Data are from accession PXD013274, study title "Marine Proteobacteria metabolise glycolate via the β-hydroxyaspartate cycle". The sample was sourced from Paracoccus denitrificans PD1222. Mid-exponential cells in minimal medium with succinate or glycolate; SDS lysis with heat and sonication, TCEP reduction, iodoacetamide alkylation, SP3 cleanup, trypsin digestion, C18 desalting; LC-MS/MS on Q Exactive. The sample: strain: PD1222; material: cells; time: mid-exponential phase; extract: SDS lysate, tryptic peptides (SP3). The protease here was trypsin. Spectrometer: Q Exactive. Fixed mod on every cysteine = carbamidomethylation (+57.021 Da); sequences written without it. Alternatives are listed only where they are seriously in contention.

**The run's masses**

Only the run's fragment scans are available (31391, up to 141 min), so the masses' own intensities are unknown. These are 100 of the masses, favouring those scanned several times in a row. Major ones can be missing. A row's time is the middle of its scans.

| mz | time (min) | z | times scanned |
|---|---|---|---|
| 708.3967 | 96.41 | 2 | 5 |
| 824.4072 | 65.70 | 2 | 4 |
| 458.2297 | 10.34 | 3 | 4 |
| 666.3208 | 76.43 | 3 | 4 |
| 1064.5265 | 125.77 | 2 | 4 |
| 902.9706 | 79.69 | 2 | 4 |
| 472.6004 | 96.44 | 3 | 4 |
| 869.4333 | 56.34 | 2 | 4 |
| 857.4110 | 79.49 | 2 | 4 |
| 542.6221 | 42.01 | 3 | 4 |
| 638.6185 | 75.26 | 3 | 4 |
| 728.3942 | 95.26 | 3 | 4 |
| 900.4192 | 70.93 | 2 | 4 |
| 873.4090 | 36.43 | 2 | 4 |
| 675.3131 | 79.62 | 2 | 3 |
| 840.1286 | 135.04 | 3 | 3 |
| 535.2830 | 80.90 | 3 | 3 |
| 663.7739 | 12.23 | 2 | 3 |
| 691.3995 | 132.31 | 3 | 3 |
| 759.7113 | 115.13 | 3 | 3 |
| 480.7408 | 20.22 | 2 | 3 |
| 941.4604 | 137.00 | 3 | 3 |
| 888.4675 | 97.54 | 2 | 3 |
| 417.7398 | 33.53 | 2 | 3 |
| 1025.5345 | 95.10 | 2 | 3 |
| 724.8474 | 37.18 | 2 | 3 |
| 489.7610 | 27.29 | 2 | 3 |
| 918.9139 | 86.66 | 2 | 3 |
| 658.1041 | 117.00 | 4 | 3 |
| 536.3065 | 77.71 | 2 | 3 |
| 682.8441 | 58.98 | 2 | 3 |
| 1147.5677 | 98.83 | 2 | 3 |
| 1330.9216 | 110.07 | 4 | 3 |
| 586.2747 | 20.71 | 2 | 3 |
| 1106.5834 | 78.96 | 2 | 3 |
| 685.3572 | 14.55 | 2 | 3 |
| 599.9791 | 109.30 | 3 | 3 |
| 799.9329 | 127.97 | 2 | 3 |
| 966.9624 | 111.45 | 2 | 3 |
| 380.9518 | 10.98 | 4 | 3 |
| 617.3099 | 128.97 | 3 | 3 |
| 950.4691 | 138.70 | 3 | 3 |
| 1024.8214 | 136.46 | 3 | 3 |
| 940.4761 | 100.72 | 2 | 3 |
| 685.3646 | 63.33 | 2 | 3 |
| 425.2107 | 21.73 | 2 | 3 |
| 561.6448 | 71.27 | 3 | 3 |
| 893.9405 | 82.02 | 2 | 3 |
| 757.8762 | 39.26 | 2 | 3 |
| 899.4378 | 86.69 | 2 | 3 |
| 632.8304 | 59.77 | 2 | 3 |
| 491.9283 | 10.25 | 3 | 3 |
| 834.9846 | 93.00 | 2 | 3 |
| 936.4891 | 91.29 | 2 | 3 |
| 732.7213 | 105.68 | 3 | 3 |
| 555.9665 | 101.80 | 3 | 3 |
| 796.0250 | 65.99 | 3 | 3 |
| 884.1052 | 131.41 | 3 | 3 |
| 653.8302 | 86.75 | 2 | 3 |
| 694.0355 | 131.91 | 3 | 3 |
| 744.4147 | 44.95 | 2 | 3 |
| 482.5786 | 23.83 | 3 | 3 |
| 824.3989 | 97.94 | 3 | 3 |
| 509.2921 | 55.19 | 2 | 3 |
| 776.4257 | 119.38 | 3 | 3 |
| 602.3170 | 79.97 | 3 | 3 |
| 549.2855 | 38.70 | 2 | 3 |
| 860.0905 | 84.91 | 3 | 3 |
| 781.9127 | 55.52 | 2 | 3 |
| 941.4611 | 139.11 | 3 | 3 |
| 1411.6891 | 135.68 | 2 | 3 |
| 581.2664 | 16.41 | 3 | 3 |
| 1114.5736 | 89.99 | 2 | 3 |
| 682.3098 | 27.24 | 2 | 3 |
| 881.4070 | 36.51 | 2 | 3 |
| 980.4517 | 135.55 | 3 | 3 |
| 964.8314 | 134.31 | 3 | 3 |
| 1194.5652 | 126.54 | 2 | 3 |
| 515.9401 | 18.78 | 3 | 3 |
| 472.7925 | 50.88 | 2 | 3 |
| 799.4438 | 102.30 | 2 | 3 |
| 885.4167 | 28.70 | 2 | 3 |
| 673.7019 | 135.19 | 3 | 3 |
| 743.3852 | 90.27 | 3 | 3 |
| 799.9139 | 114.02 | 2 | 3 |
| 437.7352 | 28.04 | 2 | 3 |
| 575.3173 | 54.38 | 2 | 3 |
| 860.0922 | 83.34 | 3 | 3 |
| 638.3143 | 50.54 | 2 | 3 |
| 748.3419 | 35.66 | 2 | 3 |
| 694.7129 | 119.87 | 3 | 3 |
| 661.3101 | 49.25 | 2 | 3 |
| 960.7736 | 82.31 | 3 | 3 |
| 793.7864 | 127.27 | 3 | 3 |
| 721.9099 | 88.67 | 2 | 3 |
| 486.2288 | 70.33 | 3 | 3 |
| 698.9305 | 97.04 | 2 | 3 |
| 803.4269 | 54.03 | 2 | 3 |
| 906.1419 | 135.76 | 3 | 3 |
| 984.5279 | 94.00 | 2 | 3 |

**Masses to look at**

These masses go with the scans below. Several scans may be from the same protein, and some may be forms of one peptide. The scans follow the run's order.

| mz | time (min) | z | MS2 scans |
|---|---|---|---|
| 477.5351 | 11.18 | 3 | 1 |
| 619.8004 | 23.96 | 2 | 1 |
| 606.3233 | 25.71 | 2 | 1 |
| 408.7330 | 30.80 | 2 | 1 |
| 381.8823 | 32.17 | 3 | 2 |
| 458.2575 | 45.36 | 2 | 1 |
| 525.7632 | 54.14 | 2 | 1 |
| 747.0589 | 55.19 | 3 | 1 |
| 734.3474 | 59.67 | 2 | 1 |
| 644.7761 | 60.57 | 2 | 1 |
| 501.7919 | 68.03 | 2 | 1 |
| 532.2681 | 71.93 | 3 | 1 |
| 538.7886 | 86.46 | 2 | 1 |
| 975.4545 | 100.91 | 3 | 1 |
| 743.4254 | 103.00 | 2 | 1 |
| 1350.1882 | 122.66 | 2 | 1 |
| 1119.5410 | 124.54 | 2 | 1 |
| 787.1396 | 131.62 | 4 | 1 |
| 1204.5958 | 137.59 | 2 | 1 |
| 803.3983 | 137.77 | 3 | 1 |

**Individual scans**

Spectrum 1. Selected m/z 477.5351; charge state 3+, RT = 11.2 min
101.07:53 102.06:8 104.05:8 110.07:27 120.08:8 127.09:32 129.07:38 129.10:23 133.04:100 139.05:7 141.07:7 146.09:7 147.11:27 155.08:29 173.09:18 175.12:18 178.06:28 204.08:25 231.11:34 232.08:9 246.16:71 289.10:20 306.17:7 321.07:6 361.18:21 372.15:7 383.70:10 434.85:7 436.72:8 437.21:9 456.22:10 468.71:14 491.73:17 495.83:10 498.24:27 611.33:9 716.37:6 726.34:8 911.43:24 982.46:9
Labelled peaks: 175.12 = y1; 246.16 = y2; 361.18 = y3; 498.24 = y4; 611.33 = y5; 306.17 = y5^2; 911.43 = y8; 456.22 = y8^2; 982.46 = y9; 491.73 = y9^2; 434.85 = y11^3; 129.07 = b2; 289.10 = b3; 101.07 = a2; 204.08 = AC-CO internal; 232.08 = AC internal; 321.07 = CC internal; 372.15 = AGQD internal; 110.07 = Imm-H; 133.04 = Imm-C(cam)
Candidate peptides:
  GACCAGQDIHDAR (0.99)
Source protein: tRNA-specific 2-thiouridylase MnmA (mnmA, A1B9H0)

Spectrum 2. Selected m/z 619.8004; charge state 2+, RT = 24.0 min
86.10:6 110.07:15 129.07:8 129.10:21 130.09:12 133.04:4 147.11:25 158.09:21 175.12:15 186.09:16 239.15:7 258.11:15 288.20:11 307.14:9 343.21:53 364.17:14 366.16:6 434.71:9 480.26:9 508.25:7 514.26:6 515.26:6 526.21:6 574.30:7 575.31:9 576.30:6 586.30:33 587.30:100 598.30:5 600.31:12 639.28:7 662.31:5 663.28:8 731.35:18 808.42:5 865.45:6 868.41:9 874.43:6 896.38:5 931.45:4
Labelled peaks: 175.12 = y1; 343.21 = y3; 600.31 = y6; 731.35 = y7; 868.41 = y8; 434.71 = y8^2; 129.07 = b2; 258.11 = b3; 508.25 = b5; 639.28 = b6; 896.38 = b9; 158.09 = y1-NH3; 480.26 = a5; 86.10 = Imm-L/I; 110.07 = Imm-H
Candidate peptides:
  GAELHMAADPAR (0.99)
Source protein: tRNA-specific 2-thiouridylase MnmA (mnmA, A1B9H0)

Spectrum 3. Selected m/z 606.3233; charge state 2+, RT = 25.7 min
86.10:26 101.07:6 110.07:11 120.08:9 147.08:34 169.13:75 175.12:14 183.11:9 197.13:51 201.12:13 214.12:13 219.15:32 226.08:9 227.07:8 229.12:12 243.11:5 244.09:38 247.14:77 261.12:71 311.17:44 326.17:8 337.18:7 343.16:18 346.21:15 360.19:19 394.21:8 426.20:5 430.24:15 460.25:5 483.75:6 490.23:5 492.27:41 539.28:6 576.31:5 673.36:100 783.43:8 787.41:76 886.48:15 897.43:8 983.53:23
Labelled peaks: 175.12 = y1; 576.31 = y5; 673.36 = y6; 337.18 = y6^2; 787.41 = y7; 394.21 = y7^2; 886.48 = y8; 983.53 = y9; 492.27 = y9^2; 229.12 = b2; 326.17 = b3; 539.28 = b5; 430.24 = y4-H2O; 483.75 = y9-NH3^2; 201.12 = a2; 311.17 = PVN internal; 426.20 = DPVN internal; 86.10 = Imm-L/I; 101.07 = Imm-Q
Candidate peptides:
  LDPVNPQTTAR (0.99)
Source protein: Aminopeptidase N (Pden_4053, A1B9C5)

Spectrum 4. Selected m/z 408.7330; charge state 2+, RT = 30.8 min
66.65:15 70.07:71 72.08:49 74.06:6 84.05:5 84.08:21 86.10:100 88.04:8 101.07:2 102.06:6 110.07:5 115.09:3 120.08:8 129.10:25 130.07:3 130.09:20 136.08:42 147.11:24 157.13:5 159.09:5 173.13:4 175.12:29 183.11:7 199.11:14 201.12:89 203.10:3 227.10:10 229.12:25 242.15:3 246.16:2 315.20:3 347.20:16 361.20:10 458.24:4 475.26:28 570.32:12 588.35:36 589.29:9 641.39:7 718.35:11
Labelled peaks: 175.12 = y1; 246.16 = y2; 347.20 = y3; 475.26 = y4; 588.35 = y5; 229.12 = b2; 458.24 = y4-NH3; 88.04 = a1; 201.12 = a2; 242.15 = LQ internal; 74.06 = Imm-T; 84.05 = Imm-Q-NH3; 86.10 = Imm-L/I; 101.07 = Imm-Q
Candidate peptides:
  DLLQTAR (0.99)
Source protein: tRNA-specific 2-thiouridylase MnmA (mnmA, A1B9H0)

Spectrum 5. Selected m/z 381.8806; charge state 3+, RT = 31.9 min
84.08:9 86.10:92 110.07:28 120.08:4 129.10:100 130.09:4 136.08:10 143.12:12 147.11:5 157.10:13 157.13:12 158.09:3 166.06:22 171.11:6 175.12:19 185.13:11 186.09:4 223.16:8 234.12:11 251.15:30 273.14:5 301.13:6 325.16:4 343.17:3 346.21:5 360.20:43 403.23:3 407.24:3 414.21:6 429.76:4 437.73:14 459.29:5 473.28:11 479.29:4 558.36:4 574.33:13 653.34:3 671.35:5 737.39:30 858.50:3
Labelled peaks: 175.12 = y1; 360.20 = y3; 473.28 = y4; 574.33 = y5; 737.39 = y6; 437.73 = y7^2; 157.10 = b2; 407.24 = b4; 671.35 = b6; 158.09 = y1-NH3; 343.17 = y3-NH3; 653.34 = b6-H2O; 129.10 = a2; 143.12 = IG-CO internal; 171.11 = IG internal; 186.09 = GQ internal; 223.16 = IH-CO internal; 251.15 = IH internal; 273.14 = HY-CO internal; 301.13 = HY internal; 414.21 = IHY internal; 86.10 = Imm-L/I; 110.07 = Imm-H; 136.08 = Imm-Y
Candidate peptides:
  GVIHYTIGQR (0.99)
Source protein: tRNA-specific 2-thiouridylase MnmA (mnmA, A1B9H0)
Further peaks fit a co-eluting peptide: LAVGDKVIAGAK [z=3] - 147.11 = y1; 185.13 = b2; 346.21 = y4; 459.29 = y5; 558.36 = y6; 858.50 = y9

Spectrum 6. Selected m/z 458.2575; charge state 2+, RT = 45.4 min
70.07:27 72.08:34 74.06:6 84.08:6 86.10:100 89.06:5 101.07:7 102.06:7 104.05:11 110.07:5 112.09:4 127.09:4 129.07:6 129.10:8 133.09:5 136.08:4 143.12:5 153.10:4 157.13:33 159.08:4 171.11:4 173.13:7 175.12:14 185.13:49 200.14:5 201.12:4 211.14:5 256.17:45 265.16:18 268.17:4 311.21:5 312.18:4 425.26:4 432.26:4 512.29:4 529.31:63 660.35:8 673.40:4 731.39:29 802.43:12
Labelled peaks: 175.12 = y1; 432.26 = y4; 529.31 = y5; 265.16 = y5^2; 660.35 = y6; 731.39 = y7; 802.43 = y8; 185.13 = b2; 256.17 = b3; 512.29 = y5-NH3; 157.13 = a2; 143.12 = GL-CO internal; 171.11 = GL internal; 173.13 = LS-CO internal; 201.12 = LS internal; 268.17 = PGL internal; 70.07 = Imm-P; 86.10 = Imm-L/I; 104.05 = Imm-M; 112.09 = Imm-R-NH3
Candidate peptides:
  LAAMPGLSR (0.99)
Source protein: Aminopeptidase N (Pden_4053, A1B9C5)

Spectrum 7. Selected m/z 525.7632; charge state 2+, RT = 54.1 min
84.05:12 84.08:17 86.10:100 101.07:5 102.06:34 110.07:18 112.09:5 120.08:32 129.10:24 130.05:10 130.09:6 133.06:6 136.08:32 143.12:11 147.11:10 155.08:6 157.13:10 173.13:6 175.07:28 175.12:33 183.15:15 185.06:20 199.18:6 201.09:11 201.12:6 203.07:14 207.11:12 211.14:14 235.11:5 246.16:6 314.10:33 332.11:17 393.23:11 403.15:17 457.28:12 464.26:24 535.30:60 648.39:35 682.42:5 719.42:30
Labelled peaks: 175.12 = y1; 246.16 = y2; 393.23 = y3; 464.26 = y4; 535.30 = y5; 648.39 = y6; 719.42 = y7; 203.07 = b2; 332.11 = b3; 403.15 = b4; 185.06 = b2-H2O; 314.10 = b3-H2O; 175.07 = a2; 201.09 = EA internal; 84.05 = Imm-E-H2O; 86.10 = Imm-L/I; 102.06 = Imm-E; 112.09 = Imm-R-NH3; 120.08 = Imm-F
Candidate peptides:
  DSEALAAFAR (0.99)
Source protein: Aminopeptidase N (Pden_4053, A1B9C5)

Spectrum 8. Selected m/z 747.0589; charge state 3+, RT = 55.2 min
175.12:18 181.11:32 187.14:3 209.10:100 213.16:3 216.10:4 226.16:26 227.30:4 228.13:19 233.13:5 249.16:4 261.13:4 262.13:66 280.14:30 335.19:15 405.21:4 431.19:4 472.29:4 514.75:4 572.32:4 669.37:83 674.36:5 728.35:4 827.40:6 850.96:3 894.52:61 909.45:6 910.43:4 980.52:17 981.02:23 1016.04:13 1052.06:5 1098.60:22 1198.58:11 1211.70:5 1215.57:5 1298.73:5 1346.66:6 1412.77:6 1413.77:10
Labelled peaks: 175.12 = y1; 572.32 = y5; 669.37 = y6; 335.19 = y6^2; 894.52 = y8; 1098.60 = y10; 1211.70 = y11; 1298.73 = y12; 1412.77 = y13; 980.52 = y18^2; 1016.04 = y19^2; 209.10 = b2; 280.14 = b3; 827.40 = b8; 514.75 = b10^2; 1198.58 = b12; 262.13 = b3-H2O; 405.21 = b8-H2O^2; 181.11 = a2; 226.16 = PK internal; 233.13 = PY-CO internal; 261.13 = PY internal; 981.02 = y18^2 iso1
Candidate peptides:
  HAAPYSTVNSLGFPKPPAQTR (0.99)
Source protein: tRNA-specific 2-thiouridylase MnmA (mnmA, A1B9H0)

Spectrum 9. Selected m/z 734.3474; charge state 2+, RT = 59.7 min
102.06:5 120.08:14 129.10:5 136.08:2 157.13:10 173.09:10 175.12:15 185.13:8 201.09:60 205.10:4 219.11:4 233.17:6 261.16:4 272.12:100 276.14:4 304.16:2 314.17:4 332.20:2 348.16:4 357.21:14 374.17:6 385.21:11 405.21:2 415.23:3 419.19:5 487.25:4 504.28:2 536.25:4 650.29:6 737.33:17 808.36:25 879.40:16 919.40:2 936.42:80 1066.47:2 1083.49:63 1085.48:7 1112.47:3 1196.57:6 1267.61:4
Labelled peaks: 175.12 = y1; 304.16 = y2; 405.21 = y3; 536.25 = y4; 650.29 = y5; 737.33 = y6; 808.36 = y7; 879.40 = y8; 936.42 = y9; 1083.49 = y10; 1196.57 = y11; 1267.61 = y12; 201.09 = b2; 272.12 = b3; 385.21 = b4; 919.40 = y9-NH3; 173.09 = a2; 357.21 = a4; 157.13 = AL-CO internal; 185.13 = AL internal; 205.10 = FG internal; 233.17 = LF-CO internal; 261.16 = LF internal; 276.14 = FGA internal; 314.17 = EAL internal; 332.20 = ALF internal; 102.06 = Imm-E; 120.08 = Imm-F
Candidate peptides:
  AEALFGAASNMTER (0.99)
Source protein: Aminopeptidase N (Pden_4053, A1B9C5)

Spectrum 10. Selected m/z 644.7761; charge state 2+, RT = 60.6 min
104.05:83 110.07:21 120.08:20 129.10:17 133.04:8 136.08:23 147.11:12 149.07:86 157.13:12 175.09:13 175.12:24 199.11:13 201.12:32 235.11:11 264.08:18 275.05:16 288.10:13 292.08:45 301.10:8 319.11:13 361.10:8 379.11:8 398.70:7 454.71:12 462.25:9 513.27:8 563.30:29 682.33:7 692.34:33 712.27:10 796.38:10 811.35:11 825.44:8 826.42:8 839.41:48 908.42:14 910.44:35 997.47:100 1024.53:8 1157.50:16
Labelled peaks: 175.12 = y1; 462.25 = y3; 563.30 = y4; 692.34 = y5; 839.41 = y6; 910.44 = y7; 997.47 = y8; 1157.50 = y9; 292.08 = b2; 379.11 = b3; 361.10 = b3-H2O; 264.08 = a2; 301.10 = CSA-H2O internal; 319.11 = CSA internal; 104.05 = Imm-M; 120.08 = Imm-F; 133.04 = Imm-C(cam)
Candidate peptides:
  MCSAFETWTR (0.99)
Source protein: Aminopeptidase N (Pden_4053, A1B9C5)

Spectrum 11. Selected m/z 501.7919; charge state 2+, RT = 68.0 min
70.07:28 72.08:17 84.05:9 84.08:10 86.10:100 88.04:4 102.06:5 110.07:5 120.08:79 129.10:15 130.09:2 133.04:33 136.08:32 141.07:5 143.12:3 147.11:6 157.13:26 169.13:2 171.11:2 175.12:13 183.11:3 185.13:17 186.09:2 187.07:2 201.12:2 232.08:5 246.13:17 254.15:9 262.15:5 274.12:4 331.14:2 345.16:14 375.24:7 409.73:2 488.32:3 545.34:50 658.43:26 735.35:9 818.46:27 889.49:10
Labelled peaks: 175.12 = y1; 262.15 = y2; 375.24 = y3; 488.32 = y4; 545.34 = y5; 658.43 = y6; 818.46 = y7; 409.73 = y7^2; 889.49 = y8; 185.13 = b2; 345.16 = b3; 157.13 = a2; 143.12 = LG-CO internal; 171.11 = LG internal; 183.11 = LS-H2O internal; 201.12 = LS internal; 232.08 = AC internal; 246.13 = CL-CO internal; 274.12 = CL internal; 331.14 = CLG internal; 86.10 = Imm-L/I; 133.04 = Imm-C(cam)
Candidate peptides:
  LACLGLLSR (0.99)
Source protein: Aminopeptidase N (Pden_4053, A1B9C5)

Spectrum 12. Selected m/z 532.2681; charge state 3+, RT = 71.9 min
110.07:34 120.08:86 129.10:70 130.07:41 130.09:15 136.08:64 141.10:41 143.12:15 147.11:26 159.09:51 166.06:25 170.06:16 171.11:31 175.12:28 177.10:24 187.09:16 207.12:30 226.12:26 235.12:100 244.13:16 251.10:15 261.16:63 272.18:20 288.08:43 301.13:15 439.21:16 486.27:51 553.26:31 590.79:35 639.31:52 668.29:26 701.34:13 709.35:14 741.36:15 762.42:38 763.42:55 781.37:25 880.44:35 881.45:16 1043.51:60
Labelled peaks: 147.11 = y1; 261.16 = y2; 553.26 = y4; 668.29 = y5; 781.37 = y6; 880.44 = y7; 1043.51 = y8; 590.79 = y9^2; 639.31 = y10^2; 741.36 = y12^2; 171.11 = b2; 129.10 = y1-H2O; 130.09 = y1-NH3; 244.13 = y2-NH3; 187.09 = y3-NH3^2; 143.12 = a2; 207.12 = PH-CO internal; 235.12 = PH internal; 301.13 = HY internal; 439.21 = GFPH internal; 110.07 = Imm-H; 120.08 = Imm-F; 136.08 = Imm-Y
Candidate peptides:
  IGFPHYVLDYENK (0.99)
Source protein: tRNA-specific 2-thiouridylase MnmA (mnmA, A1B9H0)

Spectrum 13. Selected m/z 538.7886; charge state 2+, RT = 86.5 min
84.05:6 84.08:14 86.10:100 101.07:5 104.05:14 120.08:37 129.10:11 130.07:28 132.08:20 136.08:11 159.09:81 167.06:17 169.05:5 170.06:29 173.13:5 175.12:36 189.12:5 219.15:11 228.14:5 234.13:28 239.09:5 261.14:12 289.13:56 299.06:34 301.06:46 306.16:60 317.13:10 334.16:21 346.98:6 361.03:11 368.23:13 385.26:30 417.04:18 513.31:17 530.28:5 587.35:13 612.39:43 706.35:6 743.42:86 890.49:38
Labelled peaks: 175.12 = y1; 385.26 = y3; 513.31 = y4; 612.39 = y5; 743.42 = y6; 890.49 = y7; 334.16 = b2; 368.23 = y3-NH3; 306.16 = a2; 530.28 = parent-NH3^2; 228.14 = VQ internal; 84.05 = Imm-Q-NH3; 86.10 = Imm-L/I; 101.07 = Imm-Q; 104.05 = Imm-M; 120.08 = Imm-F; 159.09 = Imm-W
Candidate peptides:
  WFMVQPLR (0.99)
Source protein: Aminopeptidase N (Pden_4053, A1B9C5)

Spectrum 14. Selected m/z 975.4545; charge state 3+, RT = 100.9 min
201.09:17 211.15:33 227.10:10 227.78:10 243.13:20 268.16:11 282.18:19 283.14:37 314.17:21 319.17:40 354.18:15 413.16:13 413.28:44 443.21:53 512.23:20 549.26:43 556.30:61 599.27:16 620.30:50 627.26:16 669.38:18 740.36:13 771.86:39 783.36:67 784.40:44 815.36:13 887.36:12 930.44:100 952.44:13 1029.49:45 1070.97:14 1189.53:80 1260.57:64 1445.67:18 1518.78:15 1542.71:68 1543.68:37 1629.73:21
Labelled peaks: 319.17 = y3; 549.26 = y5; 620.30 = y6; 783.36 = y7; 930.44 = y8; 1029.49 = y9; 1189.53 = y10; 1260.57 = y11; 1445.67 = y13; 1542.71 = y14; 771.86 = y14^2; 1629.73 = y15; 815.36 = y15^2; 1070.97 = y20^2; 201.09 = b2; 314.17 = b3; 443.21 = b4; 556.30 = b5; 669.38 = b6; 784.40 = b7; 227.10 = PE internal; 243.13 = EI internal; 283.14 = PGQ internal; 354.18 = PGQA internal; 413.16 = PEEG internal; 512.23 = PEEGV internal; 599.27 = PEEGVS internal
Candidate peptides:
  AEIELLDPEEGVSPGQACVFYATEGSR (0.99)
Source protein: tRNA-specific 2-thiouridylase MnmA (mnmA, A1B9H0)

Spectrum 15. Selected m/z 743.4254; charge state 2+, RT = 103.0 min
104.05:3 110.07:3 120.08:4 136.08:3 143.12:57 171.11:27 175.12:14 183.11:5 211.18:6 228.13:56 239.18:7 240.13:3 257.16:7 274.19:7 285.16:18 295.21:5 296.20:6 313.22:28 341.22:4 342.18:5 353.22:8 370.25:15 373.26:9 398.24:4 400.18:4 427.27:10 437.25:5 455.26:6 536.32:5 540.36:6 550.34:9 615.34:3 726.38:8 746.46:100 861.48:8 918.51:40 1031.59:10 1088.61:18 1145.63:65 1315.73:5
Labelled peaks: 175.12 = y1; 274.19 = y2; 373.26 = y3; 536.32 = y4; 746.46 = y6; 861.48 = y7; 918.51 = y8; 1031.59 = y9; 1088.61 = y10; 1145.63 = y11; 1315.73 = y13; 171.11 = b2; 228.13 = b3; 341.22 = b4; 398.24 = b5; 455.26 = b6; 257.16 = y2-NH3; 437.25 = b6-H2O; 550.34 = b7-H2O; 143.12 = a2; 313.22 = a4; 370.25 = a5; 427.27 = a6; 285.16 = GIGG internal; 136.08 = Imm-Y
Candidate peptides:
  GLGIGGLGDPLYVVR (0.99)
Source protein: tRNA-specific 2-thiouridylase MnmA (mnmA, A1B9H0)

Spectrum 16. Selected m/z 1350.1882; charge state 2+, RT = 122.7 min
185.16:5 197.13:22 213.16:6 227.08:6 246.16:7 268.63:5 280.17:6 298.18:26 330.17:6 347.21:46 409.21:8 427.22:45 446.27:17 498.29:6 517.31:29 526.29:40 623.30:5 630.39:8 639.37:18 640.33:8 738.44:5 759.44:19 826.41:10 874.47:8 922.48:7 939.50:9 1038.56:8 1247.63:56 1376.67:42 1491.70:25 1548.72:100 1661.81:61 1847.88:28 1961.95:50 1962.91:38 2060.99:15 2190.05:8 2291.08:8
Labelled peaks: 246.16 = y2; 347.21 = y3; 446.27 = y4; 517.31 = y5; 630.39 = y6; 759.44 = y7; 874.47 = y8; 1247.63 = y11; 1376.67 = y12; 1491.70 = y13; 1548.72 = y14; 1661.81 = y15; 1847.88 = y16; 1961.95 = y17; 2060.99 = y18; 2190.05 = y19; 2291.08 = y20; 213.16 = b2; 639.37 = b6; 738.44 = b7; 1038.56 = b9; 185.16 = a2; 197.13 = VP internal; 280.17 = PVT-H2O internal; 298.18 = PVT internal; 330.17 = VTE internal; 427.22 = PVTE internal; 526.29 = PVTEV internal; 640.33 = PVTEVN internal
Candidate peptides:
  IVPVTEVNWLGDEPFEDEIAVTAR (0.99)
Source protein: tRNA-specific 2-thiouridylase MnmA (mnmA, A1B9H0)

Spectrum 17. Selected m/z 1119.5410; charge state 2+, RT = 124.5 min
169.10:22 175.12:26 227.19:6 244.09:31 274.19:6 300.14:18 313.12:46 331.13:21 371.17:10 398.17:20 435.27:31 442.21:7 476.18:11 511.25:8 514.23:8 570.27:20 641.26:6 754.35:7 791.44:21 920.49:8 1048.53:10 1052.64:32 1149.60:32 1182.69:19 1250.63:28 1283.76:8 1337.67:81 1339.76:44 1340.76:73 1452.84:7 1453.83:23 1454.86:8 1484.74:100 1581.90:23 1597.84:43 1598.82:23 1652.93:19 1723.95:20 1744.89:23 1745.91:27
Labelled peaks: 175.12 = y1; 435.27 = y3; 791.44 = y6; 920.49 = y7; 1048.53 = y8; 1149.60 = y9; 1250.63 = y10; 1337.67 = y11; 1484.74 = y12; 1597.84 = y13; 1744.89 = y14; 244.09 = b2; 331.13 = b3; 641.26 = b5; 754.35 = b6; 313.12 = b3-H2O; 476.18 = b4-H2O; 398.17 = SYF internal
Candidate peptides:
  DQSYFLFSTTQEQLDFLR (0.99)
Source protein: tRNA-specific 2-thiouridylase MnmA (mnmA, A1B9H0)
Further peaks fit a co-eluting peptide: DVPAMAAQLGTEPVLVVAAEVR [z=2] - 274.19 = y2; 514.23 = b5; 1052.64 = y10; 1339.76 = y13; 1452.84 = y14

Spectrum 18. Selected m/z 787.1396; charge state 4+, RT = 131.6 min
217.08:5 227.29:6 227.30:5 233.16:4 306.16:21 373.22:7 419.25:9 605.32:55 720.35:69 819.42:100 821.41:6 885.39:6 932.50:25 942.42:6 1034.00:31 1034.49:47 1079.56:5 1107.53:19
Labelled peaks: 306.16 = y2; 419.25 = y3; 605.32 = y4; 720.35 = y5; 819.42 = y6; 932.50 = y7; 1079.56 = y8; 1034.00 = b22^2; 1107.53 = b23^2
Candidate peptides:
  ALIGGLGANHAAFHAADGSGYDFIVDWLMR (0.60)
  another sequence or form (0.40)
Source protein: Aminopeptidase N (Pden_4053, A1B9C5), if the peptide is right

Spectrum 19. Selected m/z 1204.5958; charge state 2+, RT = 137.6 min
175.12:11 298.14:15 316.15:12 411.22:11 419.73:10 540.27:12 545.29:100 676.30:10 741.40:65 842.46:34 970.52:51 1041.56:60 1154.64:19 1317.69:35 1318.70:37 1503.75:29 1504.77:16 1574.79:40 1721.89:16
Labelled peaks: 175.12 = y1; 545.29 = y4; 741.40 = y6; 842.46 = y7; 970.52 = y9; 1041.56 = y10; 1154.64 = y11; 1317.69 = y12; 1503.75 = y14; 1574.79 = y15; 1721.89 = y16; 316.15 = b3; 298.14 = b3-H2O; 411.22 = b4-H2O; 540.27 = b5-H2O; 1318.70 = y12 iso1
Candidate peptides:
  ESVIEEFADAYLAGATPVPCIR (0.99)
Source protein: tRNA-specific 2-thiouridylase MnmA (mnmA, A1B9H0)

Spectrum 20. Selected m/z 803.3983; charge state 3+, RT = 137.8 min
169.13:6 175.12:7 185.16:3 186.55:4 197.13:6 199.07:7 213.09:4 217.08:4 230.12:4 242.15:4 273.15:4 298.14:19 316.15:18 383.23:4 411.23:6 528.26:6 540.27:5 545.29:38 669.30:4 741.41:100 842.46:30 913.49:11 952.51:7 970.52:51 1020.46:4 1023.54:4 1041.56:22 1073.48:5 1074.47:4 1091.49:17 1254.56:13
Same neutral mass as scan 19, in a different charge state and at about the same time. Recurring here: scan 19's b3, y1, y4, y6, y7, y9 and y10.
Labelled peaks: 175.12 = y1; 545.29 = y4; 273.15 = y4^2; 741.41 = y6; 842.46 = y7; 913.49 = y8; 970.52 = y9; 1041.56 = y10; 217.08 = b2; 316.15 = b3; 1020.46 = b9; 1091.49 = b10; 1254.56 = b11; 528.26 = y4-NH3; 952.51 = y9-H2O; 1023.54 = y10-H2O; 199.07 = b2-H2O; 298.14 = b3-H2O; 411.23 = b4-H2O; 540.27 = b5-H2O; 669.30 = b6-H2O; 1073.48 = b10-H2O; 169.13 = PV-CO internal; 197.13 = PV internal; 230.12 = GAT internal; 242.15 = LAG internal
Candidate peptides:
  ESVIEEFADAYLAGATPVPCIR (0.99)
Source protein: tRNA-specific 2-thiouridylase MnmA (mnmA, A1B9H0)

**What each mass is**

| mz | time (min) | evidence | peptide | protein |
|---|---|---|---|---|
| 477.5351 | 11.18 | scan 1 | GACCAGQDIHDAR | mnmA |
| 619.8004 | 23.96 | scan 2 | GAELHMAADPAR | mnmA |
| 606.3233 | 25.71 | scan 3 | LDPVNPQTTAR | Aminopeptidase N (A1B9C5) |
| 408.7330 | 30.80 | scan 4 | DLLQTAR | mnmA |
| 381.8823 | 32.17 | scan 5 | GVIHYTIGQR | mnmA |
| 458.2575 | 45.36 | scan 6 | LAAMPGLSR | Aminopeptidase N (A1B9C5) |
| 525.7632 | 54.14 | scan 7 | DSEALAAFAR | Aminopeptidase N (A1B9C5) |
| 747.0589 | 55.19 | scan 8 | HAAPYSTVNSLGFPKPPAQTR | mnmA |
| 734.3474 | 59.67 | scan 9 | AEALFGAASNMTER | Aminopeptidase N (A1B9C5) |
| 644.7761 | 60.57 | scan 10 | MCSAFETWTR | Aminopeptidase N (A1B9C5) |
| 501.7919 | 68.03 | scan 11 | LACLGLLSR | Aminopeptidase N (A1B9C5) |
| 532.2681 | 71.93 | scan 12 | IGFPHYVLDYENK | mnmA |
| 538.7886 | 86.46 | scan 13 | WFMVQPLR | Aminopeptidase N (A1B9C5) |
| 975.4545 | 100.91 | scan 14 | AEIELLDPEEGVSPGQACVFYATEGSR | mnmA |
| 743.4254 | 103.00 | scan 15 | GLGIGGLGDPLYVVR | mnmA |
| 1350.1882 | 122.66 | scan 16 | IVPVTEVNWLGDEPFEDEIAVTAR | mnmA |
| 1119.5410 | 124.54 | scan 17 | DQSYFLFSTTQEQLDFLR | mnmA |
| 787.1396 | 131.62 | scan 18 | ALIGGLGANHAAFHAADGSGYDFIVDWLMR (uncertain) | Aminopeptidase N (A1B9C5), if the peptide is right |
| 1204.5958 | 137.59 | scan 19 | ESVIEEFADAYLAGATPVPCIR | mnmA |
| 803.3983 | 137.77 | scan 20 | ESVIEEFADAYLAGATPVPCIR | mnmA |

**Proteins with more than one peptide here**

- Scans 1, 2, 4, 5, 8, 12, 14, 15, 16, 17, 19 and 20: 11 peptides of tRNA-specific 2-thiouridylase MnmA (mnmA, A1B9H0). These scans cover residues 10-30, 73-85, 91-103, 106-127, 136-142, 163-192, 262-271, 273-287, 307-330 and 350-376 of its 389 residues.
- Scans 3, 6, 7, 9, 10, 11 and 13: 7 peptides of Aminopeptidase N (Pden_4053, A1B9C5). These scans cover residues 661-669, 676-689, 702-711, 723-730, 789-809 and 825-833 of its 847 residues. Scan 18 may belong here too.